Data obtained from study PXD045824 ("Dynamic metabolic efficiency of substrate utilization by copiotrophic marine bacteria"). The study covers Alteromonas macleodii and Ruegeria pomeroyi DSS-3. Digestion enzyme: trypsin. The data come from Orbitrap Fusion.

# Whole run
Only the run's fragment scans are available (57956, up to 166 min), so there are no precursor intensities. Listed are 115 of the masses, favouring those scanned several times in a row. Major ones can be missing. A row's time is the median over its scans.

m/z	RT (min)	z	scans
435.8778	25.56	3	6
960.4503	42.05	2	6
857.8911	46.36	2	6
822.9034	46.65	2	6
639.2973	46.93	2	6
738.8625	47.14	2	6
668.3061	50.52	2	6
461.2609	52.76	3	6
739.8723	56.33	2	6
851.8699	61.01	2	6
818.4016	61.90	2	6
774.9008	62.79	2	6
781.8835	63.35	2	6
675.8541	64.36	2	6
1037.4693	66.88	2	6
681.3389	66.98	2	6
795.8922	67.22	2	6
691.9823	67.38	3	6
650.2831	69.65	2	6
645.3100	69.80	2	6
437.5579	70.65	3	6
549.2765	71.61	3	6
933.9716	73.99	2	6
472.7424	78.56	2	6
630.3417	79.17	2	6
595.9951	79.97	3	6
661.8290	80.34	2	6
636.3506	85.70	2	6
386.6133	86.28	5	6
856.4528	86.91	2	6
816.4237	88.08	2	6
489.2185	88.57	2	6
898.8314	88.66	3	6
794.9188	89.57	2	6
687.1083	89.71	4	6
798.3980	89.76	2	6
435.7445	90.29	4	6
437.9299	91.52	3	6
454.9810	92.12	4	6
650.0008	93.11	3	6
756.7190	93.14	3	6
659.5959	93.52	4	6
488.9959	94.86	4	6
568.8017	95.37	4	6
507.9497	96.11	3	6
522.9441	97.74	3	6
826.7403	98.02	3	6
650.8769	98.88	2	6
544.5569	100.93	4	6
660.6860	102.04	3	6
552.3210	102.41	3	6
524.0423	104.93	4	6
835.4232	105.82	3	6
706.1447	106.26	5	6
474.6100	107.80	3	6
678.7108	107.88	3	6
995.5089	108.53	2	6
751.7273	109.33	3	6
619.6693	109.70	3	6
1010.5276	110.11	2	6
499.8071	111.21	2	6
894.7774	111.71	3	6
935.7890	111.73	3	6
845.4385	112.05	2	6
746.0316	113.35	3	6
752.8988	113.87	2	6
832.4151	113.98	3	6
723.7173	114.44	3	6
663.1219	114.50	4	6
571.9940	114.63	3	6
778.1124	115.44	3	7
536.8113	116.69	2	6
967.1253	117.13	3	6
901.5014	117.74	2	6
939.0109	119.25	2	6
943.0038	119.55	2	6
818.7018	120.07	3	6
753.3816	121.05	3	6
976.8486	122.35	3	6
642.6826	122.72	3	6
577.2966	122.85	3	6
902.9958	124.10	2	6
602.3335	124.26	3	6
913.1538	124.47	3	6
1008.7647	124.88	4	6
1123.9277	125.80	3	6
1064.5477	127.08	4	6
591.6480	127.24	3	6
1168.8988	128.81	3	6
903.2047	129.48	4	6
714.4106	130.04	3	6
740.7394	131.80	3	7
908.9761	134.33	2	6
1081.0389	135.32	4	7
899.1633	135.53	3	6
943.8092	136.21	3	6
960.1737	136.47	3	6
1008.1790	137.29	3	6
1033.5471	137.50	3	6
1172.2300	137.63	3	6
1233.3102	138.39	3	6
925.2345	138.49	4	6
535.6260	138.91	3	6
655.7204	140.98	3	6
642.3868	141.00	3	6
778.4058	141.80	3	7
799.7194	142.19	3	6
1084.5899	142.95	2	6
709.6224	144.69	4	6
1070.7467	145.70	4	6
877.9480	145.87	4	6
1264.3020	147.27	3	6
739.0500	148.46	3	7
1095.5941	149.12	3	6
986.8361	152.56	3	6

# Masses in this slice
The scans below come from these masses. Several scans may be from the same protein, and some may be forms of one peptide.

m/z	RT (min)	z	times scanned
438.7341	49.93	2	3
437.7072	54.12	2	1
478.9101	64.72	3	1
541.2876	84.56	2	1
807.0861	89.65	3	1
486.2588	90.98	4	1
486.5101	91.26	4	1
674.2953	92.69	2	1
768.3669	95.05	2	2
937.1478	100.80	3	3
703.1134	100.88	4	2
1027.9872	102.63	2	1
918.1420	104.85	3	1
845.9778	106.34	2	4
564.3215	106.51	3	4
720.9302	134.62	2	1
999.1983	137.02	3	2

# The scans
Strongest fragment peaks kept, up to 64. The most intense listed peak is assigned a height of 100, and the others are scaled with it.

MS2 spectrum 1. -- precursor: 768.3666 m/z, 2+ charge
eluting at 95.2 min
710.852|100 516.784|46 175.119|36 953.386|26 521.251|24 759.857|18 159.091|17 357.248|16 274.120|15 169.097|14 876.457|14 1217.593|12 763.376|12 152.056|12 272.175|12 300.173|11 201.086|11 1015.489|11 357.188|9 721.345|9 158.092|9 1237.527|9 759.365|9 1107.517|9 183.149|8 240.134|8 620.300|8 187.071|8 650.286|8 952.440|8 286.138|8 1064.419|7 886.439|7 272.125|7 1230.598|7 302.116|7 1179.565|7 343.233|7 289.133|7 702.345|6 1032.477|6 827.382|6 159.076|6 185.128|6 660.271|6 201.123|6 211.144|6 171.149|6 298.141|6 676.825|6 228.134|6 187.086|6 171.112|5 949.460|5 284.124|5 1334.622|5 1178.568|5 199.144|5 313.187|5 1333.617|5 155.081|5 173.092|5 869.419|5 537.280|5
Ranking:
  DWSDRLLEAGSMR, 99%
Source protein: Xylulose kinase (xylB, Q5LV47)
Labelled peaks: 158.092 y1-NH3, 159.091 immonium W, 173.092 internal EA-CO, 175.119 y1, 201.086 internal EA, 274.120 a2, 289.133 y2-NH3, 302.116 b2, 516.784 y9^2, 521.251 y5, 650.286 y6, 660.271 b5, 702.345 y12-NH3^2, 710.852 y12^2, 759.365 precursor-H2O^2, 759.857 precursor-NH3^2, 763.376 y7, 869.419 b7-NH3, 876.457 y8, 886.439 b7, 1015.489 b8, 1217.593 y11-NH3, 1230.598 b11

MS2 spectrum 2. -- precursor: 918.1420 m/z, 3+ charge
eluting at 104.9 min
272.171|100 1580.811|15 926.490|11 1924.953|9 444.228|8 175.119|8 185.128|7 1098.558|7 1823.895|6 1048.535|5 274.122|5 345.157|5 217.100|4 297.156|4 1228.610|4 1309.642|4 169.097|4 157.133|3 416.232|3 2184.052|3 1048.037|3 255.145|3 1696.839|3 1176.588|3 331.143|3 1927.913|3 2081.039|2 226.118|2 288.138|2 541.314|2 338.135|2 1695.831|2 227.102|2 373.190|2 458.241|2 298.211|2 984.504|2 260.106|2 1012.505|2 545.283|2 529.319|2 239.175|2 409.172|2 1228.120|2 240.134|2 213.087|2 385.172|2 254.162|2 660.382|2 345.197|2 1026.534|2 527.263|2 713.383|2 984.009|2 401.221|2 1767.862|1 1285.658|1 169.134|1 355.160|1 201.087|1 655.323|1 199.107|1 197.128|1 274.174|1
Ranking:
  LAICGVTGADPAQVMTRPAVAETIDPR, 90%
Source protein: Xylulose kinase (xylB, Q5LV47)
Labelled peaks: 157.133 a2, 169.097 internal PA, 175.119 y1, 185.128 b2, 201.087 internal AE, 213.087 internal DP, 217.100 internal IC, 254.162 y2-H2O, 255.145 y2-NH3, 260.106 internal CGV, 272.171 y2, 274.122 internal ICG, 288.138 internal AIC, 297.156 internal PAQ, 298.211 b3, 345.157 internal AICG, 355.160 internal ADPA, 373.190 internal ICGV, 401.221 b4, 458.241 b5, 527.263 internal PAQVM, 926.490 y17^2, 984.009 y18^2, 984.504 y18^2 13C, 1048.037 y20^2, 1048.535 y20^2 13C, 1098.558 y21^2, 1176.588 y23^2, 1228.120 y24^2

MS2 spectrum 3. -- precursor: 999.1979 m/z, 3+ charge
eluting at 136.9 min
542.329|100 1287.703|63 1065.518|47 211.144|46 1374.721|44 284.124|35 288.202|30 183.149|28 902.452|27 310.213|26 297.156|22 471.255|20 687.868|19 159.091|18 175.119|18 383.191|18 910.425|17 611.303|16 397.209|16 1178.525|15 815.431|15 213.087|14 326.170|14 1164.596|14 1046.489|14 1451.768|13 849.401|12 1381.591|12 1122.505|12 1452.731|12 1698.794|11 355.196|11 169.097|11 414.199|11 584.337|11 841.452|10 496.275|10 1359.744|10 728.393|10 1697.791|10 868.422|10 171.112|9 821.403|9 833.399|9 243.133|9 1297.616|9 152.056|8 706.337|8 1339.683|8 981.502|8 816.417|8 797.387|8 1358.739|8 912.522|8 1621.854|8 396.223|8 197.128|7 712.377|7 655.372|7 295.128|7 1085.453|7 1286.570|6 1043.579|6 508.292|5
Ranking:
  VAPADVLDWALKADGVPLVYSSADPAQVK, 90%
Source protein: 3-oxo-tetronate kinase (SPO2561, Q5LQD1)
Labelled peaks: 159.091 immonium W, 171.112 b2, 284.124 internal PAD, 297.156 internal PAQ, 310.213 internal VPL, 383.191 internal PADV, 396.223 internal PAQV, 496.275 internal PADVL, 542.329 y5, 611.303 internal PADVLD, 687.868 y13^2, 728.393 y7, 815.431 y8, 902.452 y9, 1065.518 y10, 1164.596 y11, 1374.721 y13, 1621.854 b16

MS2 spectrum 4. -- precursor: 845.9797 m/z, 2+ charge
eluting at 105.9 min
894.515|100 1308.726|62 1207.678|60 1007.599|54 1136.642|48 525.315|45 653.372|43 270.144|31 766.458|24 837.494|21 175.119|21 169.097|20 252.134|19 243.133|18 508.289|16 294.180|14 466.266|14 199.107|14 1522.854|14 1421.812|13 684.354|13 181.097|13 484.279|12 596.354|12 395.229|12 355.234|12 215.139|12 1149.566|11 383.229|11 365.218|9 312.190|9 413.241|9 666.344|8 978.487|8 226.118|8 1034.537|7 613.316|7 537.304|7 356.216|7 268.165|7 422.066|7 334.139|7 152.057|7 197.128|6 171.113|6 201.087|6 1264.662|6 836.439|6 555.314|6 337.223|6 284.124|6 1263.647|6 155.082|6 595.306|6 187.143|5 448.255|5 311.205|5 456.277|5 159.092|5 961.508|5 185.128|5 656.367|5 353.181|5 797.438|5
Ranking:
  APTLTAELGALGAPGPVR, 99%
Source protein: Xylulose kinase (xylB, Q5LV47)
Labelled peaks: 155.082 internal PG, 169.097 b2, 171.113 internal LG, 175.119 y1, 181.097 internal PT-H2O, 185.128 internal AL, 187.143 internal TL-CO, 197.128 internal PV, 199.107 internal PT, 201.087 internal AE, 215.139 internal TL, 226.118 internal GAP, 243.133 internal EL, 252.134 b3-H2O, 270.144 b3, 294.180 internal PTL-H2O, 312.190 internal PTL, 355.234 a4, 365.218 b4-H2O, 383.229 b4, 413.241 internal PTLT, 466.266 b5-H2O, 484.279 b5, 508.289 y5-NH3, 525.315 y5, 537.304 b6-H2O, 555.314 b6, 596.354 y6, 613.316 internal PTLTAE, 653.372 y7, 666.344 b7-H2O, 684.354 b7, 766.458 y8, 797.438 b8, 837.494 y9, 894.515 y10, 1007.599 y11, 1136.642 y12, 1207.678 y13, 1308.726 y14, 1421.812 y15, 1522.854 y16

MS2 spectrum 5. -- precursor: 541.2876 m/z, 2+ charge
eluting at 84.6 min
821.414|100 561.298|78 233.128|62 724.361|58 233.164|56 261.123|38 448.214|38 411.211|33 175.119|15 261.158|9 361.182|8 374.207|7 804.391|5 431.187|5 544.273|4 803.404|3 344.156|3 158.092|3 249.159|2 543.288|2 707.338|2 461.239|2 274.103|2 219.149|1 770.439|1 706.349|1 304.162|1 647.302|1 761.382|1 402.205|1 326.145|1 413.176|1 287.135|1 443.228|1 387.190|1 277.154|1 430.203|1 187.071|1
Ranking:
  FLPYLSGER, 99%
Source protein: Xylulose kinase (xylB, Q5LV47)
Labelled peaks: 158.092 y1-NH3, 175.119 y1, 187.071 internal GE, 233.128 internal PY-CO, 233.164 a2, 249.159 internal YL-CO, 261.123 internal PY, 261.158 b2, 274.103 internal SGE, 277.154 internal YL, 287.135 y2-NH3, 304.162 y2, 344.156 y3-NH3, 361.182 y3, 374.207 internal LPY, 402.205 y7-H2O^2, 411.211 y7^2, 430.203 y4-H2O, 431.187 y4-NH3, 448.214 y4, 461.239 internal PYLS, 543.288 y5-H2O, 544.273 y5-NH3, 561.298 y5, 647.302 internal PYLSGE, 706.349 y6-H2O, 707.338 y6-NH3, 724.361 y6, 803.404 y7-H2O, 804.391 y7-NH3, 821.414 y7

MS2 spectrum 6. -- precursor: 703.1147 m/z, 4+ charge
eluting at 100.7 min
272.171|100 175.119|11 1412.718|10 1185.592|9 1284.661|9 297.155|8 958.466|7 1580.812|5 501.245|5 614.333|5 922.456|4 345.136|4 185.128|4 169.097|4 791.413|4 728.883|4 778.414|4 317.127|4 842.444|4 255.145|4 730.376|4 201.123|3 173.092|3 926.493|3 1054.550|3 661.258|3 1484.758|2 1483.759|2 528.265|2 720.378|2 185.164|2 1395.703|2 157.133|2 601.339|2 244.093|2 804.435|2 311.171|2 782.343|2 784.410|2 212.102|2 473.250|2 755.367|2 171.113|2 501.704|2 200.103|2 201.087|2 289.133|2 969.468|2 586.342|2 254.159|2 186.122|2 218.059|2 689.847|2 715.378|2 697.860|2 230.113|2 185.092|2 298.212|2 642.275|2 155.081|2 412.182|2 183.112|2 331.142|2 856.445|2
Against scan 2, this peptide measures about 57.03 Da heavier. Shared peaks include scan 2's b2, b3, y1, y2 and y17^2.
Ranking:
  LAIC[+57.0215]GVTGADPAQVMTRPAVAETIDPR, 90%
Source protein: Xylulose kinase (xylB, Q5LV47)
Labelled peaks: 157.133 a2, 169.097 internal PA, 171.113 internal AV, 173.092 internal AE-CO, 175.119 y1, 183.112 internal VT-H2O, 185.128 b2, 200.103 internal AQ, 201.087 internal AE, 201.123 internal VT, 212.102 internal TGA-H2O, 218.059 internal C[+57.0215]G, 230.113 internal TGA, 244.093 internal GAD, 254.159 y2-H2O, 255.145 y2-NH3, 272.171 y2, 297.155 internal PAQ, 298.212 b3, 317.127 internal C[+57.0215]GV, 331.142 internal IC[+57.0215]G, 412.182 internal DPAQ, 614.333 b6, 715.378 b7, 720.378 y13-NH3^2, 728.883 y13^2, 730.376 y6, 778.414 y14^2, 842.444 y15^2, 926.493 y17^2, 958.466 b10

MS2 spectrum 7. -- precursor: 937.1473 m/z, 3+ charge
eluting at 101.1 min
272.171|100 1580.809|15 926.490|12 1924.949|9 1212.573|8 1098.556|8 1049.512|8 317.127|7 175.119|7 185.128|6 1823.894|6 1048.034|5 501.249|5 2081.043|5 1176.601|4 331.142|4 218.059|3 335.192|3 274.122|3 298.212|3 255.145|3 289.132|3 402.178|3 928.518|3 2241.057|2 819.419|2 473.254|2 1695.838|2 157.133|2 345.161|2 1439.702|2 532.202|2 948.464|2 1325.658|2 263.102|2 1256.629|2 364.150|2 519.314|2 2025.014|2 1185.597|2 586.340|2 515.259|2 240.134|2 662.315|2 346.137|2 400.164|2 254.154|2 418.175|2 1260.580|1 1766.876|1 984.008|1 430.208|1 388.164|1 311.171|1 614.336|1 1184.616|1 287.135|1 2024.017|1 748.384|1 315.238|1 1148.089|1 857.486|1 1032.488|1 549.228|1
Same neutral mass as scan 6, at another charge and at about the same time. Shared peaks include scan 6's b2, b3, b6, y1, y2 and y17^2.
Ranking:
  LAIC[+57.0215]GVTGADPAQVMTRPAVAETIDPR, 90%
Source protein: Xylulose kinase (xylB, Q5LV47)
Labelled peaks: 157.133 a2, 175.119 y1, 185.128 b2, 218.059 internal C[+57.0215]G, 255.145 y2-NH3, 272.171 y2, 274.122 internal IC[+57.0215], 298.212 b3, 317.127 internal C[+57.0215]GV, 331.142 internal IC[+57.0215]G, 345.161 internal AIC[+57.0215], 402.178 internal AIC[+57.0215]G, 418.175 internal C[+57.0215]GVT, 515.259 b5, 586.340 a6, 614.336 b6, 926.490 y17^2, 984.008 y18^2, 1048.034 y20^2, 1098.556 y21^2, 1148.089 y22^2, 1176.601 y23^2

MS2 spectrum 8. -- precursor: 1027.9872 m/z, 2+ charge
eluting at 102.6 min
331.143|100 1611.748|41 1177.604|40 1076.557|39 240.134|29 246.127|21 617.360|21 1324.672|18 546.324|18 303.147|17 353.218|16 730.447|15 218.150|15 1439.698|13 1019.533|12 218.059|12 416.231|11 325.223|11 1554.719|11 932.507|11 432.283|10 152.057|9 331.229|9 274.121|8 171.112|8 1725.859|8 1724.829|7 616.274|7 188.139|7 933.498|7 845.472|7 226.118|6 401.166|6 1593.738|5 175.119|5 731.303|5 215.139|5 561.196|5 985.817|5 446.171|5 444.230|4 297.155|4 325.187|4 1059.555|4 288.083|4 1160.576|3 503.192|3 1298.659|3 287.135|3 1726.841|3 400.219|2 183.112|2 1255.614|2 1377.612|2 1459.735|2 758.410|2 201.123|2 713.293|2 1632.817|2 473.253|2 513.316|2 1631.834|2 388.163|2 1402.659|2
Ranking:
  LGC[+57.0215]IGDDFTGSSDLANTLAK, 99%
Source protein: 3-oxo-tetronate kinase (SPO2561, Q5LQD1)
Labelled peaks: 171.112 b2, 201.123 y2-NH3, 215.139 internal TL, 218.059 internal GC[+57.0215], 218.150 y2, 246.127 internal C[+57.0215]I-CO, 274.121 internal C[+57.0215]I, 287.135 internal ANT, 288.083 internal GDD, 303.147 a3, 331.143 b3, 388.163 internal GC[+57.0215]IG, 400.219 internal LANT, 401.166 internal IGDD, 416.231 a4, 432.283 y4, 444.230 b4, 446.171 internal C[+57.0215]IGD, 546.324 y5, 616.274 b6, 617.360 y6, 713.293 b7-H2O, 730.447 y7, 731.303 b7, 845.472 y8, 932.507 y9, 1019.533 y10, 1076.557 y11, 1160.576 y12-NH3, 1177.604 y12, 1324.672 y13, 1439.698 y14, 1554.719 y15, 1593.738 y16-H2O, 1611.748 y16, 1724.829 y17

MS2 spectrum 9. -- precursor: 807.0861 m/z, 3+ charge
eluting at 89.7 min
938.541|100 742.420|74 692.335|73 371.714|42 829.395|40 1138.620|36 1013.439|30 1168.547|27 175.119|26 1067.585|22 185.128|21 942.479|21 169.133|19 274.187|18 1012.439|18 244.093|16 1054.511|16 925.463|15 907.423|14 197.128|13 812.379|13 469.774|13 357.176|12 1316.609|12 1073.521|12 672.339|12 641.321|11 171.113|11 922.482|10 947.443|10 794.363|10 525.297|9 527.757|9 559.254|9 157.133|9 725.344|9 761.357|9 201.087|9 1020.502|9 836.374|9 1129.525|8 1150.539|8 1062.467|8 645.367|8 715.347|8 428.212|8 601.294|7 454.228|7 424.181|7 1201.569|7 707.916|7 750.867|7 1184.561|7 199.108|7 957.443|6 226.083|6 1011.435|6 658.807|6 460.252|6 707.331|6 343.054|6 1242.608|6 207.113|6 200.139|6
Ranking:
  TPGGPDSLSLENIAEPVPGKGEVR, 98%
Source protein: Oxidoreductase, zinc-binding dehydrogenase family (SPO2548, Q5LQE2)
Labelled peaks: 169.133 internal PV-CO, 171.113 a2, 175.119 y1, 197.128 internal PV, 199.108 b2, 201.087 internal AE, 226.083 internal EN-H2O, 244.093 internal EN, 274.187 y2, 357.176 internal LEN, 371.714 y7^2, 424.181 internal PGGPD, 428.212 internal ENIA, 460.252 y4, 469.774 y9^2, 645.367 y6, 707.331 b8-H2O, 725.344 b8, 742.420 y7, 794.363 b9-H2O, 812.379 b9, 925.463 b10, 938.541 y9, 1054.511 b11, 1067.585 y10, 1138.620 y11, 1150.539 b12-H2O, 1168.547 b12
Further peaks fit a co-eluting peptide: IAIDQMLHPYAGER, 2+, precursor 807.41. Ions: 185.128 b2, 672.339 b6, 692.335 y6, 829.395 y7, 922.482 b8, 942.479 y8, 1073.521 y9, 1316.609 y11

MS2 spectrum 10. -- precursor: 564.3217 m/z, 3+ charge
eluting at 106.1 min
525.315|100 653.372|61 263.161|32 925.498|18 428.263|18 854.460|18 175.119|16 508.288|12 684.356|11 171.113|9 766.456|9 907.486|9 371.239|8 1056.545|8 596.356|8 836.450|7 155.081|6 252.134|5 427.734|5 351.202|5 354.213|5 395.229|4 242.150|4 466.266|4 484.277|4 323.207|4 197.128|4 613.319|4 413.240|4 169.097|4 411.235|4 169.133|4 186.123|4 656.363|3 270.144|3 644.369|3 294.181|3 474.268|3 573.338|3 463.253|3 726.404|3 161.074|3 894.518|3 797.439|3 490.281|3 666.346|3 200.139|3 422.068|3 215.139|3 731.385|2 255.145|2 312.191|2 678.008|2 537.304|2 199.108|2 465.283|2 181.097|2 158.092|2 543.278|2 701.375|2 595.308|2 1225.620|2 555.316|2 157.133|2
Same neutral mass as scan 4, in a different charge state and at about the same time. Shared peaks include that scan's b7, b8, y1, y5, y6, y7, y8 and y10.
Ranking:
  APTLTAELGALGAPGPVR, 99%
Source protein: Xylulose kinase (xylB, Q5LV47)
Labelled peaks: 155.081 internal PG, 158.092 y1-NH3, 169.097 b2, 169.133 internal PV-CO, 171.113 internal LG, 175.119 y1, 181.097 internal PT-H2O, 186.123 y3^2, 197.128 internal PV, 199.108 internal PT, 215.139 internal TL, 242.150 a3, 252.134 b3-H2O, 263.161 y5^2, 270.144 b3, 294.181 internal PTL-H2O, 312.191 internal PTL, 351.202 internal PGPV, 354.213 y3-NH3, 371.239 y3, 411.235 y4-NH3, 413.240 internal PTLT, 428.263 y4, 466.266 b5-H2O, 484.277 b5, 508.288 y5-NH3, 525.315 y5, 537.304 b6-H2O, 555.316 b6, 596.356 y6, 613.319 internal PTLTAE, 653.372 y7, 656.363 a7, 666.346 b7-H2O, 684.356 b7, 766.456 y8, 797.439 b8, 836.450 b9-H2O, 854.460 b9, 894.518 y10, 907.486 b10-H2O, 925.498 b10

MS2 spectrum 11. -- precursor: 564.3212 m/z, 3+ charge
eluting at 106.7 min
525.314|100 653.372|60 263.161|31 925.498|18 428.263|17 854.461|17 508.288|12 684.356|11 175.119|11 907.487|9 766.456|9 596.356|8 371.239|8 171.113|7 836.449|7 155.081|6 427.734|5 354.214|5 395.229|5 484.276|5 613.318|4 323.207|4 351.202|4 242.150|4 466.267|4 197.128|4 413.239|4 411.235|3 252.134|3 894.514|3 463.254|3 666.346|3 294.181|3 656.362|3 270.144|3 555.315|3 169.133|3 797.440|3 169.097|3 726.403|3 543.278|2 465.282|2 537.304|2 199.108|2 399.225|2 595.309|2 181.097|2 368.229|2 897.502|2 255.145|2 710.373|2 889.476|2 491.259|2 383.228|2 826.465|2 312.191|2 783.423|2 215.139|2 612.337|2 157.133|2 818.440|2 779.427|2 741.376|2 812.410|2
The same precursor as scan 10. Shared peaks include that scan's y3, y4, y5, y5^2, y6, y7, y8 and y10.
Ranking:
  APTLTAELGALGAPGPVR, 99%
Source protein: Xylulose kinase (xylB, Q5LV47)
Labelled peaks: 155.081 internal PG, 169.097 b2, 169.133 internal PV-CO, 171.113 internal LG, 175.119 y1, 181.097 internal PT-H2O, 197.128 internal PV, 199.108 internal PT, 215.139 internal TL, 242.150 a3, 252.134 b3-H2O, 263.161 y5^2, 270.144 b3, 294.181 internal PTL-H2O, 312.191 internal PTL, 351.202 internal PGPV, 354.214 y3-NH3, 371.239 y3, 383.228 b4, 411.235 y4-NH3, 413.239 internal PTLT, 428.263 y4, 466.267 b5-H2O, 484.276 b5, 508.288 y5-NH3, 525.314 y5, 537.304 b6-H2O, 555.315 b6, 596.356 y6, 613.318 internal PTLTAE, 653.372 y7, 656.362 a7, 666.346 b7-H2O, 684.356 b7, 766.456 y8, 779.427 b8-H2O, 797.440 b8, 826.465 a9, 836.449 b9-H2O, 854.461 b9, 894.514 y10, 897.502 a10, 907.487 b10-H2O, 925.498 b10

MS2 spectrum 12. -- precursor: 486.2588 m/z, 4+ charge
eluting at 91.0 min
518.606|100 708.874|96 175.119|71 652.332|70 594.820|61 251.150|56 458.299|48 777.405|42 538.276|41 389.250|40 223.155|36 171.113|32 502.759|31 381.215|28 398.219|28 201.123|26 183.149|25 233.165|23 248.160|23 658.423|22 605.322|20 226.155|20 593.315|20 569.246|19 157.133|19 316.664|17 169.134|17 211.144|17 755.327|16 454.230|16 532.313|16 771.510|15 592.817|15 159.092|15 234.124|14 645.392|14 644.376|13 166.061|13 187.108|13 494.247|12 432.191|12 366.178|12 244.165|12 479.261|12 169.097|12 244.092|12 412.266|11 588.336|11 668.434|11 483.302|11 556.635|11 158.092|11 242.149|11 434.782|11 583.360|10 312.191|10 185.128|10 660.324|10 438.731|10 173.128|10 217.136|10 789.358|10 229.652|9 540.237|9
Ranking:
  GAFLHLDIAQDRTDLTR, 99%
Source protein: Xylulose kinase (xylB, Q5LV47)
Labelled peaks: 157.133 internal IA-CO, 158.092 y1-NH3, 175.119 y1, 185.128 internal IA, 223.155 internal LH-CO, 244.092 internal QD, 251.150 internal LH, 366.178 internal HLD, 381.215 y6^2, 389.250 y3, 398.219 internal FLH, 438.731 y7^2, 479.261 internal LHLD, 494.247 y8-NH3^2, 502.759 y8^2, 518.606 y13^3, 538.276 y9^2, 594.820 y10^2, 605.322 y5, 652.332 y11^2, 708.874 y12^2, 777.405 y13^2

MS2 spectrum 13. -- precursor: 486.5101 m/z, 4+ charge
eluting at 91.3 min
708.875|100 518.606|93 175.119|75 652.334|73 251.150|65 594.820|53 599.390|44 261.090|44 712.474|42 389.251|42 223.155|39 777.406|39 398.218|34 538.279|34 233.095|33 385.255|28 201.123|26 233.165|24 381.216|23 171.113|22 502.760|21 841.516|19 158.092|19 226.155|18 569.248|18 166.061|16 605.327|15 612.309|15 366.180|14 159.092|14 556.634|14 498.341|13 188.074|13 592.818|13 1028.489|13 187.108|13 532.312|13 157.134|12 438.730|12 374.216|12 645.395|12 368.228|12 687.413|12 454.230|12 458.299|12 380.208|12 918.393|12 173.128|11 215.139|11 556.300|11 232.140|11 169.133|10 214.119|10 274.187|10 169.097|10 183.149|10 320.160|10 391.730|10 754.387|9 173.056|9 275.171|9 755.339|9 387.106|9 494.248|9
Ranking:
  GAFLHLDIAQDRTDLTR isolated at M+1, 99%
Source protein: Xylulose kinase (xylB, Q5LV47)
Labelled peaks: 158.092 y1-NH3, 175.119 y1, 215.139 internal LT, 223.155 internal LH-CO, 251.150 internal LH, 366.180 internal HLD, 381.216 y6^2, 389.251 y3, 398.218 internal FLH, 438.730 y7^2, 494.248 y8-NH3^2, 502.760 y8^2, 518.606 y13^3, 538.279 y9^2, 594.820 y10^2, 605.327 y5, 652.334 y11^2, 708.875 y12^2, 754.387 b7, 777.406 y13^2

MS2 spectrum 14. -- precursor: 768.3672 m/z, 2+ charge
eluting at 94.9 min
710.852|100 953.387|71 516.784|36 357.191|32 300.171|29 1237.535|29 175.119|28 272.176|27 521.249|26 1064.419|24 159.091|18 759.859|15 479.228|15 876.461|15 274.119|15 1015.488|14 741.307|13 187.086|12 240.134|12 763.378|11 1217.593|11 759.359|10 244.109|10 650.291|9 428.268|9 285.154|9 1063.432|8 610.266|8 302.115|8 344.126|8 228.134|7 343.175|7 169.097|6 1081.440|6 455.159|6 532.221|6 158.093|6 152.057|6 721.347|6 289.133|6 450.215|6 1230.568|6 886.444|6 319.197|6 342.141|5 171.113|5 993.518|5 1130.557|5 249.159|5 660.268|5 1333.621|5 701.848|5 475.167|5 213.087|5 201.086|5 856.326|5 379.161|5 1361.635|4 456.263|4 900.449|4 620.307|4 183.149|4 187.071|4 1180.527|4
Same precursor as scan 1 and at about the same time. Shared peaks include that scan's b8, y1, y5, y6, y7, y8, y9^2 and y12^2.
Ranking:
  DWSDRLLEAGSMR, 99%
Source protein: Xylulose kinase (xylB, Q5LV47)
Labelled peaks: 158.093 y1-NH3, 159.091 immonium W, 175.119 y1, 201.086 internal EA, 274.119 a2, 289.133 y2-NH3, 302.115 b2, 450.215 y4, 516.784 y9^2, 521.249 y5, 650.291 y6, 660.268 b5, 701.848 y12-H2O^2, 710.852 y12^2, 759.359 precursor-H2O^2, 759.859 precursor-NH3^2, 763.378 y7, 876.461 y8, 886.444 b7, 1015.488 b8, 1130.557 y10-NH3, 1217.593 y11-NH3, 1230.568 b11, 1333.621 a12, 1361.635 b12

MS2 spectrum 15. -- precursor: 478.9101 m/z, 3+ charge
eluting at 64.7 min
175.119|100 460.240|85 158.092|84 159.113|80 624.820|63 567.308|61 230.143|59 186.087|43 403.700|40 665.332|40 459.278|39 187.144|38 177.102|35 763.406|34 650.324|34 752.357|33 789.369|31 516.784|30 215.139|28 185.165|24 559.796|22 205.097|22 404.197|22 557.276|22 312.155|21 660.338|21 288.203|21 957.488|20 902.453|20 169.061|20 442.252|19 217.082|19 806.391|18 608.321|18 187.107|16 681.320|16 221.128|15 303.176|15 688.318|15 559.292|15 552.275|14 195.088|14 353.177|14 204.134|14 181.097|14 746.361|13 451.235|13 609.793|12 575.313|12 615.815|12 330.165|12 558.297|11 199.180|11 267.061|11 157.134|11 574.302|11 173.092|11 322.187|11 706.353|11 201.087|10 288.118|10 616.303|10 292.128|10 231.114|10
Ranking:
  NADTILTMDAGRR isolated at M+1, 90%
Labelled peaks: 158.092 a2, 169.061 b2-NH3, 175.119 y1, 186.087 b2, 187.144 internal TI-CO, 215.139 internal TI, 217.082 internal DT, 230.143 y4^2, 288.118 internal ADT, 312.155 internal DTI-H2O, 330.165 internal DTI, 353.177 y6^2, 403.700 y7^2, 442.252 y4-NH3, 451.235 y8-H2O^2, 459.278 y4, 460.240 y8^2, 516.784 y9^2, 557.276 y5-NH3, 558.297 y10-H2O^2, 567.308 y10^2, 574.302 y5, 615.815 y11-H2O^2, 616.303 y11-NH3^2, 624.820 y11^2, 660.338 y12^2, 688.318 y6-NH3, 789.369 y7-NH3, 806.391 y7, 902.453 y8-NH3

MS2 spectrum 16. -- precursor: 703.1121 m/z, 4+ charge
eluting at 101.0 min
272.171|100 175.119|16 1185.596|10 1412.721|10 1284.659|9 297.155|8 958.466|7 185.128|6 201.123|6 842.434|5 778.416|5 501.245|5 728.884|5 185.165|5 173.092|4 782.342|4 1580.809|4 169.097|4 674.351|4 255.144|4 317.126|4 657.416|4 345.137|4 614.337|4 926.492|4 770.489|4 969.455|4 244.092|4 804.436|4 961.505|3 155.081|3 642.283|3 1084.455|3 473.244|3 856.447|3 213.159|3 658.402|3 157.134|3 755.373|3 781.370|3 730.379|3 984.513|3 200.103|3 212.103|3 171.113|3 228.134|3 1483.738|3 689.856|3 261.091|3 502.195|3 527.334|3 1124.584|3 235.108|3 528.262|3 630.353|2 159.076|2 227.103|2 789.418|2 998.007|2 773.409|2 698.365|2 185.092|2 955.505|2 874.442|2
Same neutral mass as scan 7, at another charge and at about the same time. Recurring here: that scan's b2, b6, y1, y2 and y17^2.
Ranking:
  LAIC[+57.0215]GVTGADPAQVMTRPAVAETIDPR, 90%
Source protein: Xylulose kinase (xylB, Q5LV47)
Labelled peaks: 157.134 a2, 159.076 internal TG, 169.097 internal PA, 171.113 internal AV, 175.119 y1, 185.128 b2, 200.103 internal AQ, 201.123 internal VT, 228.134 internal QV, 244.092 internal GAD, 255.144 y2-NH3, 272.171 y2, 297.155 internal PAQ, 317.126 internal C[+57.0215]GV, 614.337 b6, 728.884 y13^2, 730.379 y6, 778.416 y14^2, 926.492 y17^2, 958.466 b10

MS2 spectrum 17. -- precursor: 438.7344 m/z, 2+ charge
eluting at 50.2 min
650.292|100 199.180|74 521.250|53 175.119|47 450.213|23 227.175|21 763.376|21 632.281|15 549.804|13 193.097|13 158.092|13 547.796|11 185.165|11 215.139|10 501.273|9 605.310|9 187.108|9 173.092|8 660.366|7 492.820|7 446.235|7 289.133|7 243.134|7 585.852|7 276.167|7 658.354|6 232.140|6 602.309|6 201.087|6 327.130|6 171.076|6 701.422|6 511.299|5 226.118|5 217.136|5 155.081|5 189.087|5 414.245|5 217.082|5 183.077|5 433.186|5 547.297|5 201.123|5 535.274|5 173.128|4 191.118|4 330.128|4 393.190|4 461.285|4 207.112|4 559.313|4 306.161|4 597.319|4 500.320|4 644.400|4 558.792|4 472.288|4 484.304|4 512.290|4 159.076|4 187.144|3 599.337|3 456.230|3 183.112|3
Compared with scan 1, the neutral mass is about 659.26 Da lighter. The peaks in common include scan 1's y1, y5, y6 and y7. Moved by the same mass: scan 1's b7 to 227.175 (b2 here).
Ranking:
  LLEAGSMR, 99%
Source protein: Xylulose kinase (xylB, Q5LV47)
Labelled peaks: 158.092 y1-NH3, 173.092 internal EA-CO, 175.119 y1, 183.077 internal EA-H2O, 199.180 a2, 201.087 internal EA, 215.139 internal LE-CO, 227.175 b2, 243.134 internal LE, 289.133 y2-NH3, 306.161 y2, 393.190 y3, 433.186 y4-NH3, 450.213 y4, 521.250 y5, 632.281 y6-H2O, 650.292 y6, 763.376 y7

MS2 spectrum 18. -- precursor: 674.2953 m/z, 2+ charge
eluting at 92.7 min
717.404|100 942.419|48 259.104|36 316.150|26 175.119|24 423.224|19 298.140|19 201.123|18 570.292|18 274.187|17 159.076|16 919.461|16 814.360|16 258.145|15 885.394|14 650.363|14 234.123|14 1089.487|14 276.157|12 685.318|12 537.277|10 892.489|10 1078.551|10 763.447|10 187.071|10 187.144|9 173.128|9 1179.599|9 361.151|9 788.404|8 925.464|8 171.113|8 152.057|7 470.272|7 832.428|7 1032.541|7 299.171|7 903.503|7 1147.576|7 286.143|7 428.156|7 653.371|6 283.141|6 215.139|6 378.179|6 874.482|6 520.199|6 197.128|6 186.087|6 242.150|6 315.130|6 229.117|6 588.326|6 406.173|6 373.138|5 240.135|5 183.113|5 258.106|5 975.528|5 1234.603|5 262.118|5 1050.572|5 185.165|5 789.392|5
Ranking:
  SGNFGAEDFFEK, 99%
Source protein: 3-oxo-tetronate kinase (SPO2561, Q5LQD1)
Labelled peaks: 258.106 internal GAE, 258.145 y2-H2O, 259.104 b3, 276.157 y2, 373.138 internal GAED, 378.179 a4, 406.173 b4, 423.224 y3, 570.292 y4, 685.318 y5, 814.360 y6, 885.394 y7, 942.419 y8, 1089.487 y9
Further peaks fit a co-eluting peptide: DAQLANDRVAAENFQQHAEHYLR, 4+, precursor 674.83. Ions: 175.119 y1, 187.071 b2, 315.130 b3, 588.326 y4, 788.404 y6, 925.464 y7

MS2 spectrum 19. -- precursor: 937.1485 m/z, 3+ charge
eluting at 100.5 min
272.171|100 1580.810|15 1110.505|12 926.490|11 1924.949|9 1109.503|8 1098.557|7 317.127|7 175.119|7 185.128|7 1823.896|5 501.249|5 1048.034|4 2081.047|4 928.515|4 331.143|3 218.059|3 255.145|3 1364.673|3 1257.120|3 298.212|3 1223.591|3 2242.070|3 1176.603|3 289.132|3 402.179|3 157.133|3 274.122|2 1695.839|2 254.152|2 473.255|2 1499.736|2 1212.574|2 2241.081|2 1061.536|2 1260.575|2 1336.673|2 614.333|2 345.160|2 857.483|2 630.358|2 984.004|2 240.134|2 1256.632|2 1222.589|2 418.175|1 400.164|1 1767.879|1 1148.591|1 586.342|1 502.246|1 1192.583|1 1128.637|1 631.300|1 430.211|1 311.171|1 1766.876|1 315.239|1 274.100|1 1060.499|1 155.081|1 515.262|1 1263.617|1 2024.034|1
Same precursor as scan 7. Recurring here: scan 7's b6, y1, y2, y17^2, y18^2, y20^2, y21^2 and y23^2.
Ranking:
  LAIC[+57.0215]GVTGADPAQVMTRPAVAETIDPR, 90%
Source protein: Xylulose kinase (xylB, Q5LV47)
Labelled peaks: 157.133 a2, 175.119 y1, 185.128 b2, 218.059 internal C[+57.0215]G, 255.145 y2-NH3, 272.171 y2, 274.122 internal IC[+57.0215], 298.212 b3, 317.127 internal C[+57.0215]GV, 331.143 internal IC[+57.0215]G, 345.160 internal AIC[+57.0215], 402.179 internal AIC[+57.0215]G, 418.175 internal C[+57.0215]GVT, 430.211 internal IC[+57.0215]GV, 515.262 b5, 614.333 b6, 926.490 y17^2, 984.004 y18^2, 1048.034 y20^2, 1098.557 y21^2, 1176.603 y23^2

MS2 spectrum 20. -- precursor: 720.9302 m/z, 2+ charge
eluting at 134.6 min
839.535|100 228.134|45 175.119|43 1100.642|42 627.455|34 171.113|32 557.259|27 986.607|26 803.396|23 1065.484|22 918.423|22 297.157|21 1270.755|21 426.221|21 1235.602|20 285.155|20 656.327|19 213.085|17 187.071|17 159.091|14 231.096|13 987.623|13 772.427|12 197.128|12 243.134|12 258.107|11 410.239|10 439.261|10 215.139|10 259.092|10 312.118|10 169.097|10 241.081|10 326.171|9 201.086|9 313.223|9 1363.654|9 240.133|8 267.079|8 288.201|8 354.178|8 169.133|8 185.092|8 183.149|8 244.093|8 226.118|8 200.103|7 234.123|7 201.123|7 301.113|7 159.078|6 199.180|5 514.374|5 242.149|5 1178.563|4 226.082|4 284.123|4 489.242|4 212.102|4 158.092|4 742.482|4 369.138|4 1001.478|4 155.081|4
Ranking:
  AVGLNFPDLLIIR, 99%
Source protein: Oxidoreductase, zinc-binding dehydrogenase family (SPO2548, Q5LQE2)
Labelled peaks: 158.092 y1-NH3, 171.113 b2, 175.119 y1, 228.134 b3, 285.155 internal GLN, 288.201 y2, 326.171 internal PDL, 514.374 y4, 627.455 y5, 742.482 y6, 839.535 y7, 986.607 y8, 1100.642 y9, 1270.755 y11
Further peaks fit a co-eluting peptide: EEAGENPAQGLFDFVMGGHR, 3+, precursor 721.00. Ions: 259.092 b2, 426.221 y4, 557.259 y5, 656.327 y6, 803.396 y7, 918.423 y8, 1235.602 y11, 1363.654 y12

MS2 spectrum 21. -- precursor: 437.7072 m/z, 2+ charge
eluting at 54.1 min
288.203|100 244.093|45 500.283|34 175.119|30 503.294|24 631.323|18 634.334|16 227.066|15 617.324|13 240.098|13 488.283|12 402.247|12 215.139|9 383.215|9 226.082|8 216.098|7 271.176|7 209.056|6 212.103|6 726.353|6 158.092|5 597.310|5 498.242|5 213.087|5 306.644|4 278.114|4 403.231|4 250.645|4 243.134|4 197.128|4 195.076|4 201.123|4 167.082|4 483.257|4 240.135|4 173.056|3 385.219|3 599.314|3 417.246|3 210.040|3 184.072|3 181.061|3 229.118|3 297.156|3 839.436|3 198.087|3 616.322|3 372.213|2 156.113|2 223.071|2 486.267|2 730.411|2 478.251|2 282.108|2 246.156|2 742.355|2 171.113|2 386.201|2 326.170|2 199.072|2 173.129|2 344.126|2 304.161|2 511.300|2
Ranking:
  DQMPDLR, 99%
Source protein: Xylulose kinase (xylB, Q5LV47)
Labelled peaks: 158.092 y1-NH3, 175.119 y1, 201.123 internal DL-CO, 213.087 internal PD, 216.098 a2, 226.082 b2-H2O, 227.066 b2-NH3, 229.118 internal DL, 244.093 b2, 250.645 y4^2, 271.176 y2-NH3, 288.203 y2, 326.170 internal PDL, 344.126 internal MPD, 385.219 y3-H2O, 386.201 y3-NH3, 403.231 y3, 483.257 y4-NH3, 500.283 y4, 631.323 y5, 742.355 y6-NH3

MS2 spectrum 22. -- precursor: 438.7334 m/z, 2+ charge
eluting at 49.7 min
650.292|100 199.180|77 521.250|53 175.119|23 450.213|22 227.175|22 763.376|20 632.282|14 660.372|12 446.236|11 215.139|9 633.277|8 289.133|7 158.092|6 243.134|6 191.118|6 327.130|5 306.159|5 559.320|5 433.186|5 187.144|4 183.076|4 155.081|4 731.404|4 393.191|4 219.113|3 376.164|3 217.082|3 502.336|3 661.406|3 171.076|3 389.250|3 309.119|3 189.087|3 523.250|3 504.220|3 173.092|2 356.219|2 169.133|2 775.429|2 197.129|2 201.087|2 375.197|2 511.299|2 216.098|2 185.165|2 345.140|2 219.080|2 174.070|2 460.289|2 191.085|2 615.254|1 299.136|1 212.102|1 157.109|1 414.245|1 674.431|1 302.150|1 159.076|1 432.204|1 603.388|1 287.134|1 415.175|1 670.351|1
Same precursor as scan 17. Shared peaks include that scan's b2, y1, y2, y3, y4, y5, y6 and y7.
Ranking:
  LLEAGSMR, 99%
Source protein: Xylulose kinase (xylB, Q5LV47)
Labelled peaks: 157.109 y1-H2O, 158.092 y1-NH3, 173.092 internal EA-CO, 175.119 y1, 183.076 internal EA-H2O, 191.085 internal SM-CO, 199.180 a2, 201.087 internal EA, 215.139 internal LE-CO, 216.098 internal AGS, 219.080 internal SM, 227.175 b2, 243.134 internal LE, 289.133 y2-NH3, 306.159 y2, 345.140 internal EAGS, 356.219 b3, 376.164 y3-NH3, 393.191 y3, 432.204 y4-H2O, 433.186 y4-NH3, 450.213 y4, 504.220 y5-NH3, 521.250 y5, 632.282 y6-H2O, 650.292 y6, 763.376 y7

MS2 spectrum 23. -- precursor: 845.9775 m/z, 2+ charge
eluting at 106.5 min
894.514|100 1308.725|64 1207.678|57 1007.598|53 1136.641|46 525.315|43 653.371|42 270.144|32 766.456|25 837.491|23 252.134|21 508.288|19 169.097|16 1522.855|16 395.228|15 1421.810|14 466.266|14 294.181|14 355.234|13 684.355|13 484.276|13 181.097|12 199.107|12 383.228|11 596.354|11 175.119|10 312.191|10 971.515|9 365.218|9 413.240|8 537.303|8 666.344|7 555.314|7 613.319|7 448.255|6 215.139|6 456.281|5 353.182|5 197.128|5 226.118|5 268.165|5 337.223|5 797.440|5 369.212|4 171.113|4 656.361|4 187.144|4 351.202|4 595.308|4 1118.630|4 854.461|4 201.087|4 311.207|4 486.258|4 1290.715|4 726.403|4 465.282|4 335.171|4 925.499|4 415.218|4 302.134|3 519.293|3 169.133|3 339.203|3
The same neutral mass as scan 11, at another charge and at about the same time. The peaks in common include that scan's b9, b10, y1, y5, y6, y7, y8 and y10.
Ranking:
  APTLTAELGALGAPGPVR, 99%
Source protein: Xylulose kinase (xylB, Q5LV47)
Labelled peaks: 169.097 b2, 169.133 internal PV-CO, 171.113 internal LG, 175.119 y1, 181.097 internal PT-H2O, 187.144 internal TL-CO, 197.128 internal PV, 199.107 internal PT, 201.087 internal AE, 215.139 internal TL, 226.118 internal GAP, 252.134 b3-H2O, 270.144 b3, 294.181 internal PTL-H2O, 302.134 internal TAE, 312.191 internal PTL, 339.203 internal LGAP, 351.202 internal PGPV, 355.234 a4, 365.218 b4-H2O, 383.228 b4, 413.240 internal PTLT, 415.218 internal LTAE, 456.281 a5, 466.266 b5-H2O, 484.276 b5, 508.288 y5-NH3, 525.315 y5, 537.303 b6-H2O, 555.314 b6, 596.354 y6, 613.319 internal PTLTAE, 653.371 y7, 656.361 a7, 666.344 b7-H2O, 684.355 b7, 766.456 y8, 797.440 b8, 837.491 y9, 854.461 b9, 894.514 y10, 925.499 b10, 1007.598 y11, 1118.630 y12-H2O, 1136.641 y12, 1207.678 y13, 1290.715 y14-H2O, 1308.725 y14, 1421.810 y15, 1522.855 y16

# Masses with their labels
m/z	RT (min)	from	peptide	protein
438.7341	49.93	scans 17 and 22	LLEAGSMR	xylB
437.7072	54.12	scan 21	DQMPDLR	xylB
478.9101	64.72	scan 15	NADTILTMDAGRR isolated at M+1	-
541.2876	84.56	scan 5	FLPYLSGER	xylB
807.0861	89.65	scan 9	TPGGPDSLSLENIAEPVPGKGEVR	Oxidoreductase, zinc-binding dehydrogenase family (Q5LQE2)
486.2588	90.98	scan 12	GAFLHLDIAQDRTDLTR	xylB
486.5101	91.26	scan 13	GAFLHLDIAQDRTDLTR isolated at M+1	xylB
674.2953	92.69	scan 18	SGNFGAEDFFEK	3-oxo-tetronate kinase (Q5LQD1)
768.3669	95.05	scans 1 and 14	DWSDRLLEAGSMR	xylB
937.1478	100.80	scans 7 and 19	LAIC[+57.0215]GVTGADPAQVMTRPAVAETIDPR	xylB
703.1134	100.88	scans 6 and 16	LAIC[+57.0215]GVTGADPAQVMTRPAVAETIDPR	xylB
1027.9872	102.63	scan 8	LGC[+57.0215]IGDDFTGSSDLANTLAK	3-oxo-tetronate kinase (Q5LQD1)
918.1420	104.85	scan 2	LAICGVTGADPAQVMTRPAVAETIDPR	xylB
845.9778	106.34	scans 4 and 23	APTLTAELGALGAPGPVR	xylB
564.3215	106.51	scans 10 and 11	APTLTAELGALGAPGPVR	xylB
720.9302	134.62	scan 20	AVGLNFPDLLIIR	Oxidoreductase, zinc-binding dehydrogenase family (Q5LQE2)
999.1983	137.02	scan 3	VAPADVLDWALKADGVPLVYSSADPAQVK	3-oxo-tetronate kinase (Q5LQD1)

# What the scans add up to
- Scans 1, 2, 4, 5, 6, 7, 10, 11, 12, 13, 14, 16, 17, 19, 21, 22 and 23: 7 peptides of Xylulose kinase (xylB, Q5LV47). These scans cover residues 184-196, 198-204, 311-337, 347-363 and 431-457 of its 482 residues.
- Scans 3, 8 and 18: 3 peptides of 3-oxo-tetronate kinase (SPO2561, Q5LQD1). These scans cover residues 3-22, 285-313 and 392-403 of its 410 residues.
- Scans 9 and 20: 2 peptides of Oxidoreductase, zinc-binding dehydrogenase family (SPO2548, Q5LQE2). These scans cover residues 9-32 and 37-49 of its 330 residues.